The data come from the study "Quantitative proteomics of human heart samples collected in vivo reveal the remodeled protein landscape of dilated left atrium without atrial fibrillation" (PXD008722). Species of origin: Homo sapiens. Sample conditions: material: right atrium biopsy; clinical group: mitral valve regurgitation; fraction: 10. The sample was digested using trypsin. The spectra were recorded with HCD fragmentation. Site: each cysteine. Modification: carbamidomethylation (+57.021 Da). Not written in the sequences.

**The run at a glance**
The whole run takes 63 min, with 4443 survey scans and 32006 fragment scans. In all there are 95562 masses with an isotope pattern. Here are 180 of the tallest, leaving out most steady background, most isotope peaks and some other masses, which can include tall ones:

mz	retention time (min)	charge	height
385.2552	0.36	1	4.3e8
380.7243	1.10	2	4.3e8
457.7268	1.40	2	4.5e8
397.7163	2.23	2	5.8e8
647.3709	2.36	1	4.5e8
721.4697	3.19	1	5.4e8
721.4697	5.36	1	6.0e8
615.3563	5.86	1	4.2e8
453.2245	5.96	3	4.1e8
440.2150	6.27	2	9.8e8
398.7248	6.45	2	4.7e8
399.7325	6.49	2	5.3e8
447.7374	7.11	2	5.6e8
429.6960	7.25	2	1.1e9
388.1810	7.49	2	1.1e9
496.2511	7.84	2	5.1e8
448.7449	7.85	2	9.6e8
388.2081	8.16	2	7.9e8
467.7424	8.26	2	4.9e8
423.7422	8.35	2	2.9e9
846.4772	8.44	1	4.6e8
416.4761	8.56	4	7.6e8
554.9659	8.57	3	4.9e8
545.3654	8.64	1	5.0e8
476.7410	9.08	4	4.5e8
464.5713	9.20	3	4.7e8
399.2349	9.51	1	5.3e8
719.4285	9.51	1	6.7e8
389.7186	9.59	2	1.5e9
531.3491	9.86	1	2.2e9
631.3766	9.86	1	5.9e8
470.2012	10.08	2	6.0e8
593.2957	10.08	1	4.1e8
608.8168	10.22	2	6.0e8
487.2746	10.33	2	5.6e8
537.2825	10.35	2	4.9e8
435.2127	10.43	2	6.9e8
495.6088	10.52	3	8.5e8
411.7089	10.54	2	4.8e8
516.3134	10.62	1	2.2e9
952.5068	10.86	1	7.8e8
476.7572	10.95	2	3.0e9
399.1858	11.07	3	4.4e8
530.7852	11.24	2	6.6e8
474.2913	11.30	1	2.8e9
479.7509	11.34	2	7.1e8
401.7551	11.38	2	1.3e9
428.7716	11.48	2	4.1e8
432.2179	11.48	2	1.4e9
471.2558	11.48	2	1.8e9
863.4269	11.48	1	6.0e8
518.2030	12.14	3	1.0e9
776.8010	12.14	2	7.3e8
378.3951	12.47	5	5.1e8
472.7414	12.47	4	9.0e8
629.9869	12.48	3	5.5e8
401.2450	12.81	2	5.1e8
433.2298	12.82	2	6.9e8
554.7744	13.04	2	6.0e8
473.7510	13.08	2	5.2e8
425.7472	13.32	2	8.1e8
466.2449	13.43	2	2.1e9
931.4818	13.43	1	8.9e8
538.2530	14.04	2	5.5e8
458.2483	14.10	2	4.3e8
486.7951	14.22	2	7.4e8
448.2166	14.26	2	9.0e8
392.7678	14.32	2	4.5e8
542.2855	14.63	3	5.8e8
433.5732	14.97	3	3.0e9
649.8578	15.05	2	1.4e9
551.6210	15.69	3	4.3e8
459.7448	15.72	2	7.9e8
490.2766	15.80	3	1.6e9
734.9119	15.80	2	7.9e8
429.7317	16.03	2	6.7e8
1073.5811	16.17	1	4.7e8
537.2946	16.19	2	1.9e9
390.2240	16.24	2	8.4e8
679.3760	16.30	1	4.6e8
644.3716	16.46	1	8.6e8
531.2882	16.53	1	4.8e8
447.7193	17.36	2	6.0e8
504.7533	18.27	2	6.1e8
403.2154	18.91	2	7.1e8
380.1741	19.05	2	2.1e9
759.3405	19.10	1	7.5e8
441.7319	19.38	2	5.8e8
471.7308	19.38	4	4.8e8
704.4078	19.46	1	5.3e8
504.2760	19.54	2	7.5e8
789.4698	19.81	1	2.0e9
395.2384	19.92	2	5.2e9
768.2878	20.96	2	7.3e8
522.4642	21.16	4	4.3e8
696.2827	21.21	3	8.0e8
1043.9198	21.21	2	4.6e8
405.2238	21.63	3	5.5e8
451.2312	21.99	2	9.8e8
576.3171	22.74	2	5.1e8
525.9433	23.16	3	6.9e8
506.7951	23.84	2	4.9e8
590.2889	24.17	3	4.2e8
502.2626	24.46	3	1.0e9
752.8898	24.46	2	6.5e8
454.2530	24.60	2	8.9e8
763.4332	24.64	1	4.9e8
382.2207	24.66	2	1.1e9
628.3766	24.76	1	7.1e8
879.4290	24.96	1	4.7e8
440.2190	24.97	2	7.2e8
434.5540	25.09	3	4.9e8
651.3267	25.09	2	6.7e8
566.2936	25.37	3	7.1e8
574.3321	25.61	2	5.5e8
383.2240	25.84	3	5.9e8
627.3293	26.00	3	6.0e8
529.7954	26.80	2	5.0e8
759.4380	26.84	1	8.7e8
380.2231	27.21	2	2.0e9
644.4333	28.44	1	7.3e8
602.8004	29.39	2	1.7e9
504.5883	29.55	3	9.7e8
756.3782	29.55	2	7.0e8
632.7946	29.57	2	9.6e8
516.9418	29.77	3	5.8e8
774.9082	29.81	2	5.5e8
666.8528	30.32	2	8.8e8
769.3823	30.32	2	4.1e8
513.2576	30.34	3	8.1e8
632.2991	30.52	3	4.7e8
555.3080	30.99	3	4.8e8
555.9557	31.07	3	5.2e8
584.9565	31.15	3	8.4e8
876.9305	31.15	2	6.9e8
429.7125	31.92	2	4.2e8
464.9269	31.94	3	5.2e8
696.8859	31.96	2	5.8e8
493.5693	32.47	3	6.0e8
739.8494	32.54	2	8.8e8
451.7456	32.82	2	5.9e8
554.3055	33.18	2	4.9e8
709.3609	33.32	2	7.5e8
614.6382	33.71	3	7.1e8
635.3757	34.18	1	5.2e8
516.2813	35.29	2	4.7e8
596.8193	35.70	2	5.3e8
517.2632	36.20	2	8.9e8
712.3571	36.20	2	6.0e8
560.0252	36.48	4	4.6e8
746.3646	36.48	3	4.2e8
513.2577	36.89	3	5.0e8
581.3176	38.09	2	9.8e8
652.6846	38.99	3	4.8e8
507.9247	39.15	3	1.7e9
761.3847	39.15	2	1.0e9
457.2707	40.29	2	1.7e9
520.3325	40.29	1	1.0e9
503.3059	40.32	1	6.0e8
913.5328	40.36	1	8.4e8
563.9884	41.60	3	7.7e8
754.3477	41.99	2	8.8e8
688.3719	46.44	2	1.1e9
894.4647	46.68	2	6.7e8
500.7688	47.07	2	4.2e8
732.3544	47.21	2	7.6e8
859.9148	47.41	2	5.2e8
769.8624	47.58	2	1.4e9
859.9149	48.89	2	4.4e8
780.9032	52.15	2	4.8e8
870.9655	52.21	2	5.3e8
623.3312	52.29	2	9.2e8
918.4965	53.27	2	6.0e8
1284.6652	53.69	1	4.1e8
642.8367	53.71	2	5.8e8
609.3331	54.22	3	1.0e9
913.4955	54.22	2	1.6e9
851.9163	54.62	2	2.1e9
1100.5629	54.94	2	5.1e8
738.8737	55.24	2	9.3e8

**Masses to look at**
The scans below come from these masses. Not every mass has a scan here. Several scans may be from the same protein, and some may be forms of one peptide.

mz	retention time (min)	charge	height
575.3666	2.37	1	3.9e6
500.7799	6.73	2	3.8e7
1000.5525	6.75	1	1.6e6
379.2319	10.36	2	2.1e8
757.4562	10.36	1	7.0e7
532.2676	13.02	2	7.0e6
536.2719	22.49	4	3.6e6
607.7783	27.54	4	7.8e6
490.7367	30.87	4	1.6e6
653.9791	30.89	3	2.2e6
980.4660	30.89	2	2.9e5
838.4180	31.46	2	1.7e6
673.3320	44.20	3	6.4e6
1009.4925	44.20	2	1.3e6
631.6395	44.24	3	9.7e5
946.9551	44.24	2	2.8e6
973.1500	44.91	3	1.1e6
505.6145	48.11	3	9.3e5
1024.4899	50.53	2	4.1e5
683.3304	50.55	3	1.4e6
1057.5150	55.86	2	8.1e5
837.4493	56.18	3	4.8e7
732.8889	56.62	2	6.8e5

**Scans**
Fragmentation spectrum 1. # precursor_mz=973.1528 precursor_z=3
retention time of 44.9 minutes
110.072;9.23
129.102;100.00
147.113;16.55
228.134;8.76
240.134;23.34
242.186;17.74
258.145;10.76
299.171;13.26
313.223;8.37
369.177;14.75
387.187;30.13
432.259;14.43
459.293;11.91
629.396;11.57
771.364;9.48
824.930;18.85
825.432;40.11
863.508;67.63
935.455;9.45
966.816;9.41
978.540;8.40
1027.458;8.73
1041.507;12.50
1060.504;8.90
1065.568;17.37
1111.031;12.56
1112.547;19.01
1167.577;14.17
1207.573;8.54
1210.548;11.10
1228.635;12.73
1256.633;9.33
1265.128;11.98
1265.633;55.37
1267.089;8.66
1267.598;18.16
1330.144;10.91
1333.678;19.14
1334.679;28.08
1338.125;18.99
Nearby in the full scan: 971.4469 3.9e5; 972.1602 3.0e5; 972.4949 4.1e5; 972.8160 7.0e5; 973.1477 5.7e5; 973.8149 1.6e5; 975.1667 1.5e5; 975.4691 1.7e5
Shortlist:
  LKAALDCSTSHLDEFYSDPHAVAGALK as its M+1 isotope	very likely, 90%
From: Rho GTPase-activating protein 17 (ARHGAP17, Q68EM7)
Matched peaks:
m/z 110.072: immonium H
m/z 129.102: y1-H2O
m/z 147.113: y1
m/z 228.134: int. VAG
m/z 242.186: b2
m/z 299.171: int. AVAG
m/z 313.223: b3
m/z 432.259: y9++
m/z 459.293: y5
m/z 629.396: y7
m/z 771.364: b14++
m/z 863.508: y9
m/z 935.455: y17++
m/z 966.816: p-H2O+++
m/z 978.540: y10
m/z 1027.458: b18++
m/z 1065.568: y11
m/z 1210.548: y22++
m/z 1228.635: y12
m/z 1267.089: y23++
m/z 1267.598: y23++ iso1
m/z 1338.125: y25++

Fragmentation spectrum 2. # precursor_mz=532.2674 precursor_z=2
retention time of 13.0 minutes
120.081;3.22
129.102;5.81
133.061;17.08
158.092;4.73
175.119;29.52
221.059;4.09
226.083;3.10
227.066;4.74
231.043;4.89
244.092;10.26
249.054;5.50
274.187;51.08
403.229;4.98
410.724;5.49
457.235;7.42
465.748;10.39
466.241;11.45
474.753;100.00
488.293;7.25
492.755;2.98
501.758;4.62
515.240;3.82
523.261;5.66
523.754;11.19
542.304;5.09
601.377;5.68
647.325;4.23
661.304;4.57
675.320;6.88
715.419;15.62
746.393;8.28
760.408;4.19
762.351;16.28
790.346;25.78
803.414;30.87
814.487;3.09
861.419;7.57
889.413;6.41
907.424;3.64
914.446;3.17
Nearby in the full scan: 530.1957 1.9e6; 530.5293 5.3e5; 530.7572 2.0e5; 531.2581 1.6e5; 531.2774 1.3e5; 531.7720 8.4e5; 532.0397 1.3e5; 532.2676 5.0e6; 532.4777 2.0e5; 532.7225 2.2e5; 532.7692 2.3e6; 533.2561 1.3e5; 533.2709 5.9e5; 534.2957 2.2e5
Shortlist:
  DQGGFREVR	near certain, 99%
From: Far upstream element-binding protein 1 (FUBP1, Q96AE4)
Matched peaks:
m/z 120.081: immonium F
m/z 158.092: y1-NH3
m/z 175.119: y1
m/z 226.083: b2-H2O
m/z 227.066: b2-NH3
m/z 244.092: b2
m/z 274.187: y2
m/z 403.229: y3
m/z 410.724: y7++
m/z 465.748: y8-H2O++
m/z 466.241: y8-NH3++
m/z 474.753: y8++
m/z 523.261: p-H2O++
m/z 523.754: p-NH3++
m/z 542.304: y4-NH3
m/z 661.304: b6
m/z 746.393: y6-NH3
m/z 762.351: a7
m/z 790.346: b7
m/z 803.414: y7-NH3
m/z 861.419: a8
m/z 889.413: b8

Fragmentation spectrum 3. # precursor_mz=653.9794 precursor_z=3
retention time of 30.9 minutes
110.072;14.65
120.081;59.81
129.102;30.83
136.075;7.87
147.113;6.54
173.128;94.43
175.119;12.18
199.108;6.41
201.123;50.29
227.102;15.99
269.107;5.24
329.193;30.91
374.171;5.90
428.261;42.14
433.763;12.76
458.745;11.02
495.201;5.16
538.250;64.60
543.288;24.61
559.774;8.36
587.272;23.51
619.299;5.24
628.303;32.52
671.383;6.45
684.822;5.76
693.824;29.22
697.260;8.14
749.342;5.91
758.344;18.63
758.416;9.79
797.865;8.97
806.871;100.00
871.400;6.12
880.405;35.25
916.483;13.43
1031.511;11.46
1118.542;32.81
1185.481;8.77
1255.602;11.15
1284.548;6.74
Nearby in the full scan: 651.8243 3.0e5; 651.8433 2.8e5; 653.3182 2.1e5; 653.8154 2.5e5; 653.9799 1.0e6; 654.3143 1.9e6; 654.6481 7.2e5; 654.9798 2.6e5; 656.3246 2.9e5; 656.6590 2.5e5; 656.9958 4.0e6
Shortlist:
  SIFPEMHSDSASKDVPGR	near certain, 99%
From: Rho GTPase-activating protein 17 (ARHGAP17, Q68EM7)
Matched peaks:
m/z 110.072: immonium H
m/z 120.081: immonium F
m/z 173.128: a2
m/z 175.119: y1
m/z 199.108: int. PE-CO
m/z 201.123: b2
m/z 227.102: int. PE
m/z 269.107: int. MH
m/z 329.193: y3
m/z 374.171: int. FPE
m/z 428.261: y4
m/z 458.745: y9++
m/z 495.201: int. PEMH
m/z 538.250: y15+++
m/z 543.288: y5
m/z 559.774: y11++
m/z 587.272: y16+++
m/z 619.299: y12-H2O++
m/z 628.303: y12++
m/z 671.383: y6
m/z 684.822: y13-H2O++
m/z 693.824: y13++
m/z 697.260: int. PEMHSD
m/z 749.342: y14-H2O++
m/z 758.344: y14++
m/z 758.416: y7
m/z 797.865: y15-H2O++
m/z 806.871: y15++
m/z 871.400: y16-H2O++
m/z 880.405: y16++
m/z 916.483: y9
m/z 1031.511: y10
m/z 1118.542: y11
m/z 1255.602: y12

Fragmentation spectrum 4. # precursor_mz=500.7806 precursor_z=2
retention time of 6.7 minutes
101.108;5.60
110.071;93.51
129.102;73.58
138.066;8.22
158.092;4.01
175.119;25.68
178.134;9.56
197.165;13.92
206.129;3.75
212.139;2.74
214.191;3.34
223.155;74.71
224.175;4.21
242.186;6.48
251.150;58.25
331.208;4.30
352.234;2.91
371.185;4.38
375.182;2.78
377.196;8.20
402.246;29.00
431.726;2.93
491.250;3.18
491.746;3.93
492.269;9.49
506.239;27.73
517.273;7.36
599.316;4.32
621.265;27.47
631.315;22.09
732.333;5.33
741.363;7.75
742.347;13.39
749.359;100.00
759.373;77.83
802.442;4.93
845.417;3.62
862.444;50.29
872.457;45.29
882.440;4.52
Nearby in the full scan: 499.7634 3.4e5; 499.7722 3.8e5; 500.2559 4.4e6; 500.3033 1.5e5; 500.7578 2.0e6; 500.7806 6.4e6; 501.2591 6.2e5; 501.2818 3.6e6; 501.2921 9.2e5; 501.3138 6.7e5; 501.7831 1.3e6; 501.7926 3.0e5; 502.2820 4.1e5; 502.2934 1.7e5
Shortlist:
  KIQNDAGVR	near certain, 99%
From: Far upstream element-binding protein 1 (FUBP1, Q96AE4) (or a close relative)
Matched peaks:
m/z 101.108: a1
m/z 158.092: y1-NH3
m/z 175.119: y1
m/z 214.191: a2
m/z 224.175: b2-H2O
m/z 242.186: b2
m/z 331.208: y3
m/z 352.234: b3-H2O
m/z 371.185: y7-H2O++
m/z 402.246: y4
m/z 492.269: p-NH3++
m/z 517.273: y5
m/z 599.316: b5
m/z 631.315: y6
m/z 741.363: y7-H2O
m/z 742.347: y7-NH3
m/z 759.373: y7
m/z 872.457: y8
Probably mixed in: HLKDEMAR, 2+, precursor 500.26. Ions: b2 251.150, y3 377.196, y4 506.239, y5 621.265, y6 749.359, y7 862.444

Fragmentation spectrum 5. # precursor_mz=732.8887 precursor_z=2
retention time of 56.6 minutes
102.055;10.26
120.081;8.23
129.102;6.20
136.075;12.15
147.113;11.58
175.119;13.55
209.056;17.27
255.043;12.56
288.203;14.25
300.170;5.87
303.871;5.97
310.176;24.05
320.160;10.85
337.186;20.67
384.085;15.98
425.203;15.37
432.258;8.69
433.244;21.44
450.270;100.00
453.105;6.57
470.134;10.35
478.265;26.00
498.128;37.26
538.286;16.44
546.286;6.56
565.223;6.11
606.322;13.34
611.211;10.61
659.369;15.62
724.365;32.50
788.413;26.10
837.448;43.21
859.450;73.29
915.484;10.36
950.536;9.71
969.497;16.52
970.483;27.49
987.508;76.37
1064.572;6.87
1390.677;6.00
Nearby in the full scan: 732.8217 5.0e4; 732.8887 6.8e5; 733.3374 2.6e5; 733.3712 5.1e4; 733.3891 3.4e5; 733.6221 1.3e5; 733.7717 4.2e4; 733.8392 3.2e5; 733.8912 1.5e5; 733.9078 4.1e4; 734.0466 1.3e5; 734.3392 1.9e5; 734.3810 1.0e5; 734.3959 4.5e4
Shortlist: unidentified

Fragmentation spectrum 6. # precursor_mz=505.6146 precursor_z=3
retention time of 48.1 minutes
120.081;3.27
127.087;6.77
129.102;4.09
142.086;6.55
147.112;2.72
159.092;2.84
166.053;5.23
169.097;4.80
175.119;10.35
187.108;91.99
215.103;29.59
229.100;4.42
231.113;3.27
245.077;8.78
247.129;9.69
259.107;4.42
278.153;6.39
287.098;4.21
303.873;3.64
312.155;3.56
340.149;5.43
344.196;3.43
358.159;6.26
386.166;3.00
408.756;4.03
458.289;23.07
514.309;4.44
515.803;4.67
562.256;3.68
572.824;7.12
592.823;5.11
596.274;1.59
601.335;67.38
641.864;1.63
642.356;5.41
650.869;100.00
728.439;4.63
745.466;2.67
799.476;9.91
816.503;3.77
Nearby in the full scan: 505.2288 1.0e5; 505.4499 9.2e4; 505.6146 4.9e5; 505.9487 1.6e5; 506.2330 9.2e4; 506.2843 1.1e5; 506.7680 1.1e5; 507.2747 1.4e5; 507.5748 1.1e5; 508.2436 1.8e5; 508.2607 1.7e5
Shortlist:
  DVVGNDVATILSRR	near certain, 99%
From: Actin-binding protein WASF2 (WASF2, Q9Y6W5)
Matched peaks:
m/z 175.119: y1
m/z 187.108: a2
m/z 215.103: b2
m/z 287.098: int. GND
m/z 386.166: int. VGND
m/z 408.756: y7++
m/z 458.289: y8++
m/z 514.309: y4-NH3
m/z 515.803: y9++
m/z 572.824: y10++
m/z 592.823: y11-NH3++
m/z 601.335: y11++
m/z 641.864: y12-H2O++
m/z 642.356: y12-NH3++
m/z 650.869: y12++
m/z 728.439: y6-NH3
m/z 745.466: y6
m/z 799.476: y7-NH3
m/z 816.503: y7

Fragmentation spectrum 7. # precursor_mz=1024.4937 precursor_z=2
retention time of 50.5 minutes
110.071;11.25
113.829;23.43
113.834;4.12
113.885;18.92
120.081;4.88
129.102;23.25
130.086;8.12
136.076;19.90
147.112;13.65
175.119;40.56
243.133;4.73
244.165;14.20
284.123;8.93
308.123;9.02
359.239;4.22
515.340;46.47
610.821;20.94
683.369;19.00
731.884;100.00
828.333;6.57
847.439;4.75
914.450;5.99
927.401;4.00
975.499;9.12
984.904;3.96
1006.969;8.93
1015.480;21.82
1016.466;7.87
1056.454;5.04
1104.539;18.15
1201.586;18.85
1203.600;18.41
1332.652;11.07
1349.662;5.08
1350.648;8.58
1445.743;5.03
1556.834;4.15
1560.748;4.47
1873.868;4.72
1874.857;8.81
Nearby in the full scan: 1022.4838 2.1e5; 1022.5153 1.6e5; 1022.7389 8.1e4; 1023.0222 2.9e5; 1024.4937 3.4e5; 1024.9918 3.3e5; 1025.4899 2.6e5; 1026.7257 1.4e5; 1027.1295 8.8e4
Shortlist:
  GYSYDLEVEQAYDLARR	near certain, 99%
From: Proteasome subunit beta type-5 (PSMB5, P28074)
Matched peaks:
m/z 136.076: immonium Y
m/z 175.119: y1
m/z 243.133: int. LE
m/z 308.123: b3
m/z 515.340: y4
m/z 610.821: y10++
m/z 731.884: y12++
m/z 828.333: b7
m/z 847.439: y7-NH3
m/z 914.450: y15++
m/z 927.401: b8
m/z 975.499: y8-NH3
m/z 1015.480: p-H2O++
m/z 1056.454: b9
m/z 1104.539: y9-NH3
m/z 1203.600: y10-NH3
m/z 1332.652: y11-NH3
m/z 1349.662: y11
m/z 1445.743: y12-NH3
m/z 1560.748: y13-NH3
m/z 1873.868: b16
m/z 1874.857: b16 iso1

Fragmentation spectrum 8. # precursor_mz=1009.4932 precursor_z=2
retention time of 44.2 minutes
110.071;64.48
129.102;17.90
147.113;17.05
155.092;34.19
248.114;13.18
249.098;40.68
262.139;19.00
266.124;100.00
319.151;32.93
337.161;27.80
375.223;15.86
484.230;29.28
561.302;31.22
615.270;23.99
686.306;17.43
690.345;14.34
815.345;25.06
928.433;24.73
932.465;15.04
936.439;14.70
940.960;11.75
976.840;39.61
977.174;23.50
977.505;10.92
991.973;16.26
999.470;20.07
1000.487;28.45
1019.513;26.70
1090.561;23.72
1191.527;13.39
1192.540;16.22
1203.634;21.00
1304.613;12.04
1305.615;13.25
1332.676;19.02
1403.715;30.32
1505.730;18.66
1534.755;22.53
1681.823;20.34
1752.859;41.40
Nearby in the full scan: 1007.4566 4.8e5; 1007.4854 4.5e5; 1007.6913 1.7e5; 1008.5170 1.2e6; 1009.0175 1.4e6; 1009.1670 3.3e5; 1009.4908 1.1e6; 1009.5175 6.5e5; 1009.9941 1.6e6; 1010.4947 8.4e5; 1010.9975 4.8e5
Shortlist:
  HQAFMAELASNKEWLDK	near certain, 99%
From: Spectrin beta chain, non-erythrocytic 1 (SPTBN1, Q01082)
Matched peaks:
m/z 110.071: immonium H
m/z 129.102: y1-H2O
m/z 147.113: y1
m/z 248.114: b2-H2O
m/z 249.098: b2-NH3
m/z 262.139: y2
m/z 266.124: b2
m/z 319.151: b3-H2O
m/z 337.161: b3
m/z 375.223: y3
m/z 484.230: b4
m/z 561.302: y4
m/z 615.270: b5
m/z 686.306: b6
m/z 690.345: y5
m/z 815.345: b7
m/z 928.433: b8
m/z 936.439: b16++
m/z 940.960: y16++
m/z 999.470: b9
m/z 1000.487: p-H2O++
m/z 1019.513: y8
m/z 1090.561: y9
m/z 1203.634: y10
m/z 1332.676: y11
m/z 1403.715: y12
m/z 1534.755: y13
m/z 1681.823: y14
m/z 1752.859: y15

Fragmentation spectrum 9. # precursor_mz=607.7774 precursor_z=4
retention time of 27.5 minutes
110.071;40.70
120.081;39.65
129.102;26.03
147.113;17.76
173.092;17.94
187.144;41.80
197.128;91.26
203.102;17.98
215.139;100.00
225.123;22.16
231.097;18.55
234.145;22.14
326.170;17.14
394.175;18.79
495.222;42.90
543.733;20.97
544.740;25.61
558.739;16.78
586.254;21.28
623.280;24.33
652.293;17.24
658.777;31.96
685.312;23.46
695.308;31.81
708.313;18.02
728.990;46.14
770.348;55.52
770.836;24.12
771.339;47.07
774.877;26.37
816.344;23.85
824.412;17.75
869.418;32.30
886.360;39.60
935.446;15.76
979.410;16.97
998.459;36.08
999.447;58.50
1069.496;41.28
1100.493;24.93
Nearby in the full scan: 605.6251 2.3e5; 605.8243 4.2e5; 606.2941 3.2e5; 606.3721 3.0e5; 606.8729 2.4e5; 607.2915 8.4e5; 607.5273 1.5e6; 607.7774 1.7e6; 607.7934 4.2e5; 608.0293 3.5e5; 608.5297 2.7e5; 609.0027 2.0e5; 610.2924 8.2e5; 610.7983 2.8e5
Shortlist: no confident match

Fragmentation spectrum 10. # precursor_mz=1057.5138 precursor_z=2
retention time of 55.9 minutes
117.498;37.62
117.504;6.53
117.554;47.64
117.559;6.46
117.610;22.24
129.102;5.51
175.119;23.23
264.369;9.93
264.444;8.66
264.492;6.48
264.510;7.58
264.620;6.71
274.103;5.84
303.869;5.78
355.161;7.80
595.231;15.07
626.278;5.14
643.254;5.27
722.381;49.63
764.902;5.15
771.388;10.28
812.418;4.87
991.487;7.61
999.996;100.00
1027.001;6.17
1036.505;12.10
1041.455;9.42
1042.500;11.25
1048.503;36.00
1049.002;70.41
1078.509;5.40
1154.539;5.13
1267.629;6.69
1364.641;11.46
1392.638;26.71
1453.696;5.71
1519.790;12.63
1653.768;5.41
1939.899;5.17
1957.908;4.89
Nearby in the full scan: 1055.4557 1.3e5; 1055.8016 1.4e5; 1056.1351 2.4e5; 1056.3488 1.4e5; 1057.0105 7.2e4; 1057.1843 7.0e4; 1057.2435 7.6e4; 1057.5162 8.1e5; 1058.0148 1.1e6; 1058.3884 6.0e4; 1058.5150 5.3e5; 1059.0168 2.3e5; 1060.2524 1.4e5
Shortlist:
  DASVAEAWLLGQEPYLSSR with a sodium ion in place of a proton (+21.982 Da); the site is not settled	toss-up, 40%
From: Spectrin beta chain, non-erythrocytic 1 (SPTBN1, Q01082), if the peptide is right
Matched peaks:
m/z 175.119: y1
m/z 274.103: b3
m/z 355.161: b4-H2O
m/z 595.231: b6
m/z 722.381: y6
m/z 991.487: y18-NH3++
m/z 999.996: y18++
m/z 1036.505: y9
m/z 1048.503: p-H2O++
m/z 1049.002: p-NH3++
m/z 1078.509: b10
m/z 1364.641: a13
m/z 1392.638: b13
m/z 1519.790: y13
m/z 1939.899: b18

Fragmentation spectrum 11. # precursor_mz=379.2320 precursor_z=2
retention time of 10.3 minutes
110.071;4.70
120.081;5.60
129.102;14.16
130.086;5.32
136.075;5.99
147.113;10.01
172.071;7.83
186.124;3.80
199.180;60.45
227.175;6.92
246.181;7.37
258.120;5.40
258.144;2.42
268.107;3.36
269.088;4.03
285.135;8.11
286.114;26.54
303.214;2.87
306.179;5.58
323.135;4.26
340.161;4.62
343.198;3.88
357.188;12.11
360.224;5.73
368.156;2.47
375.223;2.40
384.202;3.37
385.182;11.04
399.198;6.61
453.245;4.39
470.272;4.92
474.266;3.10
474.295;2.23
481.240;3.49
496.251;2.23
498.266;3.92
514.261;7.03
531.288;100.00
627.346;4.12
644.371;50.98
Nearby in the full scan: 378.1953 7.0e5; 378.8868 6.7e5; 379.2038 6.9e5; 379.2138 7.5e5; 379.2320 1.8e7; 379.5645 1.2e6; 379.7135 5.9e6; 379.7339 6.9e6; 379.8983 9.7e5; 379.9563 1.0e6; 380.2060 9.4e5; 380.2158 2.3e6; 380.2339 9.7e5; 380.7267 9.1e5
Shortlist:
  IIGNNVK	near certain, 99%
From: Glycerol-3-phosphate dehydrogenase 1-like protein (GPD1L, Q8N335)
Matched peaks:
m/z 129.102: y1-H2O
m/z 130.086: y1-NH3
m/z 147.113: y1
m/z 172.071: int. GN
m/z 199.180: a2
m/z 227.175: b2
m/z 246.181: y2
m/z 286.114: int. GNN
m/z 343.198: y3-NH3
m/z 360.224: y3
m/z 385.182: int. GNNV
m/z 399.198: int. IGNN
m/z 474.266: y4
m/z 514.261: y5-NH3
m/z 531.288: y5
m/z 627.346: y6-NH3
m/z 644.371: y6

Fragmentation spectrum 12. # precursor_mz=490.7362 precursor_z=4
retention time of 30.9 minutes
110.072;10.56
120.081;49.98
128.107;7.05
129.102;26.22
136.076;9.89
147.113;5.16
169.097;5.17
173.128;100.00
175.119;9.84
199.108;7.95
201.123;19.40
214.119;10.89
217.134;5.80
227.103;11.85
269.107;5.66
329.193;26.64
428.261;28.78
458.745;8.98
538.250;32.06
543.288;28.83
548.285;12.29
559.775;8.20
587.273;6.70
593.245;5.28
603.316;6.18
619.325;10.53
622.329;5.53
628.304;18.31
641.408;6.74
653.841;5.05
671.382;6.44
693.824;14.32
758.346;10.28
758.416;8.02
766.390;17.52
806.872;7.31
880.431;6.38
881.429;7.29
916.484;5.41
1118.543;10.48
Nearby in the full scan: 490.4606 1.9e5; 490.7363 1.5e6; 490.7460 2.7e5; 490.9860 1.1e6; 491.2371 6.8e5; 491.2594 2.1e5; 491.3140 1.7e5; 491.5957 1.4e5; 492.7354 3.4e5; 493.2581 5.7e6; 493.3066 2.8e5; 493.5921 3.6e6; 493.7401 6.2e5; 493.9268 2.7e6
The same neutral mass as scan 3, at another charge and at about the same time. The peaks in common include that scan's y11, y11++, y12++, y13++, y14++, y15++, y15+++ and y16+++.
Shortlist:
  SIFPEMHSDSASKDVPGR	near certain, 99%
From: Rho GTPase-activating protein 17 (ARHGAP17, Q68EM7)
Matched peaks:
m/z 110.072: immonium H
m/z 120.081: immonium F
m/z 173.128: a2
m/z 175.119: y1
m/z 199.108: int. PE-CO
m/z 201.123: b2
m/z 227.103: int. PE
m/z 269.107: int. MH
m/z 329.193: y3
m/z 428.261: y4
m/z 458.745: y9++
m/z 538.250: y15+++
m/z 543.288: y5
m/z 559.775: y11++
m/z 587.273: y16+++
m/z 628.304: y12++
m/z 671.382: y6
m/z 693.824: y13++
m/z 758.346: y14++
m/z 758.416: y7
m/z 806.872: y15++
m/z 916.484: y9
m/z 1118.543: y11

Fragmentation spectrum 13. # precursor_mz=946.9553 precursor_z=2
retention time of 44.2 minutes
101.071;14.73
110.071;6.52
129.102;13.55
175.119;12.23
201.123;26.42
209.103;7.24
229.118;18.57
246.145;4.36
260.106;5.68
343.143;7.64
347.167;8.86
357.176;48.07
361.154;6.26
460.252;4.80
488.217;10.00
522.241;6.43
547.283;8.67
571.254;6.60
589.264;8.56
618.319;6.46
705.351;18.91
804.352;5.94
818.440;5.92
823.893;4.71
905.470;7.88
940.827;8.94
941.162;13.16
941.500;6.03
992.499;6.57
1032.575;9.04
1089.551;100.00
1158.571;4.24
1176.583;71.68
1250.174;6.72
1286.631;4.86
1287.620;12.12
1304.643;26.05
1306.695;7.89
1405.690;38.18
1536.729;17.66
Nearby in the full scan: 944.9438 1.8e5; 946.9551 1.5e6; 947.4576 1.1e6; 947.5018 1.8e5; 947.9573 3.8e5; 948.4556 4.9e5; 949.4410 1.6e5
Shortlist:
  DIQMTQSPSTLSASVGDR	near certain, 99%
From: Immunoglobulin kappa light chain (P0DOX7) (or a close relative)
Matched peaks:
m/z 101.071: immonium Q
m/z 175.119: y1
m/z 201.123: a2
m/z 229.118: b2
m/z 260.106: int. QM
m/z 343.143: int. QMT-H2O
m/z 347.167: y3
m/z 357.176: b3
m/z 361.154: int. QMT
m/z 488.217: b4
m/z 571.254: b5-H2O
m/z 589.264: b5
m/z 804.352: b7
m/z 823.893: y16-H2O++
m/z 905.470: y9
m/z 992.499: y10
m/z 1089.551: y11
m/z 1158.571: y12-H2O
m/z 1176.583: y12
m/z 1286.631: y13-H2O
m/z 1287.620: y13-NH3
m/z 1304.643: y13
m/z 1405.690: y14
m/z 1536.729: y15

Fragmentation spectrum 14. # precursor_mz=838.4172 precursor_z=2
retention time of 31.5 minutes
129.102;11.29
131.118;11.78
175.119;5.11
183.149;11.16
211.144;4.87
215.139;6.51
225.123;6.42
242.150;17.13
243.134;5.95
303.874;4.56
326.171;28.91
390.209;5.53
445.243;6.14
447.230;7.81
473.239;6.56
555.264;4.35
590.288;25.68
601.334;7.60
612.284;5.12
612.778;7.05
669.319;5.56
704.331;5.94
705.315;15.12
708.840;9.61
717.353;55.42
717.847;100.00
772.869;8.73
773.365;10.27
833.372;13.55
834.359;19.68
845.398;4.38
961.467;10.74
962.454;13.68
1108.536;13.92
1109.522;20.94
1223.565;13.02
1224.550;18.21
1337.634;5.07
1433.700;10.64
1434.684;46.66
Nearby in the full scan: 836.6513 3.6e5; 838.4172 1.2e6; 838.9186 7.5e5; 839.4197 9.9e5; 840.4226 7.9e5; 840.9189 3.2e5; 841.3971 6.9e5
Shortlist:
  LQPLDFKEN(deam)AEQSR	near certain, 98%
From: Antithrombin-III (SERPINC1, P01008)
Matched peaks:
m/z 175.119: y1
m/z 183.149: int. PL-CO
m/z 211.144: int. PL
m/z 225.123: b2-NH3
m/z 242.150: b2
m/z 326.171: int. PLD
m/z 390.209: y3
m/z 473.239: int. PLDF
m/z 555.264: y9++
m/z 590.288: y5
m/z 601.334: int. PLDFK
m/z 612.778: y10++
m/z 669.319: y11++
m/z 705.315: y6
m/z 708.840: y12-H2O++
m/z 717.847: y12++
m/z 772.869: y13-H2O++
m/z 773.365: y13-NH3++
m/z 834.359: y7
m/z 962.454: y8
m/z 1109.522: y9
m/z 1224.550: y10
m/z 1337.634: y11
m/z 1434.684: y12

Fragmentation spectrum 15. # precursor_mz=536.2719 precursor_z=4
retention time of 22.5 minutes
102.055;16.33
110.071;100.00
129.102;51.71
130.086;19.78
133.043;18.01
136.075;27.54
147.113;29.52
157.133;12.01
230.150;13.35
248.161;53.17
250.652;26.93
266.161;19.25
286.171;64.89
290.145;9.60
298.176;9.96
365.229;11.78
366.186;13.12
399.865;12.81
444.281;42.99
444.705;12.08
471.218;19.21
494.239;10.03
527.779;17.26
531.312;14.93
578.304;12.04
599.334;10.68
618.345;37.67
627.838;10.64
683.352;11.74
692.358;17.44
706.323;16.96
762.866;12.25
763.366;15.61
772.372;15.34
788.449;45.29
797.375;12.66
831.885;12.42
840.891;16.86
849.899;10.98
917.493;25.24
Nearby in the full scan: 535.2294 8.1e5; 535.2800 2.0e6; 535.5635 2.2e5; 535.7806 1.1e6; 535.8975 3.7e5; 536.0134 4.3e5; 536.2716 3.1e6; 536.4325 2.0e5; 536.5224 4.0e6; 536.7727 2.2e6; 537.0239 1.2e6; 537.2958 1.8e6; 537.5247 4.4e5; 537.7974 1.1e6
Shortlist:
  HKVYACEVTHQ(deam)GLSSPVTK	near certain, 99%
From: Immunoglobulin kappa light chain (P0DOX7) (or a close relative)
Matched peaks:
m/z 102.055: immonium E
m/z 110.071: immonium H
m/z 129.102: y1-H2O
m/z 130.086: y1-NH3
m/z 133.043: immonium C(cam)
m/z 136.075: immonium Y
m/z 147.113: y1
m/z 230.150: y2-H2O
m/z 248.161: y2
m/z 266.161: b2
m/z 298.176: int. PVT
m/z 365.229: b3
m/z 444.281: y4
m/z 444.705: b7++
m/z 471.218: b12+++
m/z 494.239: b8++
m/z 527.779: y10++
m/z 531.312: y5
m/z 578.304: y11++
m/z 599.334: b5
m/z 618.345: y6
m/z 627.838: y12++
m/z 683.352: y13-H2O++
m/z 692.358: y13++
m/z 706.323: b12++
m/z 762.866: b13++
m/z 763.366: y14-H2O++
m/z 772.372: y14++
m/z 788.449: y8
m/z 797.375: b14-H2O++
m/z 840.891: b15-H2O++
m/z 849.899: b15++
m/z 917.493: y9

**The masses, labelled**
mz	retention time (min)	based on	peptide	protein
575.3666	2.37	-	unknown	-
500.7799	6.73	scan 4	KIQNDAGVR	FUBP1 (or a close relative)
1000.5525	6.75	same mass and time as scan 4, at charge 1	KIQNDAGVR	FUBP1 (or a close relative)
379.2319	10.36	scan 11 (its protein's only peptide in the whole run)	IIGNNVK	GPD1L (rests on one peptide)
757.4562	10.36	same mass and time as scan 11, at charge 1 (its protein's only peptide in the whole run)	IIGNNVK	GPD1L (rests on one peptide)
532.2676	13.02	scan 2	DQGGFREVR	FUBP1
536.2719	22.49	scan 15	HKVYACEVTHQ(deam)GLSSPVTK	Immunoglobulin kappa light chain (P0DOX7) (or a close relative)
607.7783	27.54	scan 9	unknown	-
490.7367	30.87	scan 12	SIFPEMHSDSASKDVPGR	ARHGAP17
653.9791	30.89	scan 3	SIFPEMHSDSASKDVPGR	ARHGAP17
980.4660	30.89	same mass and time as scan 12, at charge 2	SIFPEMHSDSASKDVPGR	ARHGAP17
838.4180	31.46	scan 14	LQPLDFKEN(deam)AEQSR	SERPINC1
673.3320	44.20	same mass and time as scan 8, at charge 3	HQAFMAELASNKEWLDK	SPTBN1
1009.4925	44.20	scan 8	HQAFMAELASNKEWLDK	SPTBN1
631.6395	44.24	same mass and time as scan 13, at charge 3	DIQMTQSPSTLSASVGDR	Immunoglobulin kappa light chain (P0DOX7) (or a close relative)
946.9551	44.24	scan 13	DIQMTQSPSTLSASVGDR	Immunoglobulin kappa light chain (P0DOX7) (or a close relative)
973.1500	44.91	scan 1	LKAALDCSTSHLDEFYSDPHAVAGALK as its M+1 isotope	ARHGAP17
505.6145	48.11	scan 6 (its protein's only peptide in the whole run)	DVVGNDVATILSRR	WASF2 (rests on one peptide)
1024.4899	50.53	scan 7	GYSYDLEVEQAYDLARR	PSMB5
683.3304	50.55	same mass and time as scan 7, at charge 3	GYSYDLEVEQAYDLARR	PSMB5
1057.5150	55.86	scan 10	DASVAEAWLLGQEPYLSSR + a sodium ion in place of a proton (+21.982 Da) (site open) (only a guess)	SPTBN1, if the peptide is right
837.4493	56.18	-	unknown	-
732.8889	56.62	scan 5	unknown	-

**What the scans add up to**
- Scans 1, 3 and 12: 2 peptides of Rho GTPase-activating protein 17 (ARHGAP17, Q68EM7). These scans cover residues 299-325 and 850-867 of its 881 residues.
- Scans 2 and 4: 2 peptides of Far upstream element-binding protein 1 (FUBP1, Q96AE4). These scans cover residues 257-265 and 300-308 of its 644 residues. 1 of the peptides could also come from a close relative.
- Scans 13 and 15: 2 peptides of Immunoglobulin kappa light chain (P0DOX7). These scans cover residues 1-18 and 189-207 of its 214 residues. Each could also come from a close relative.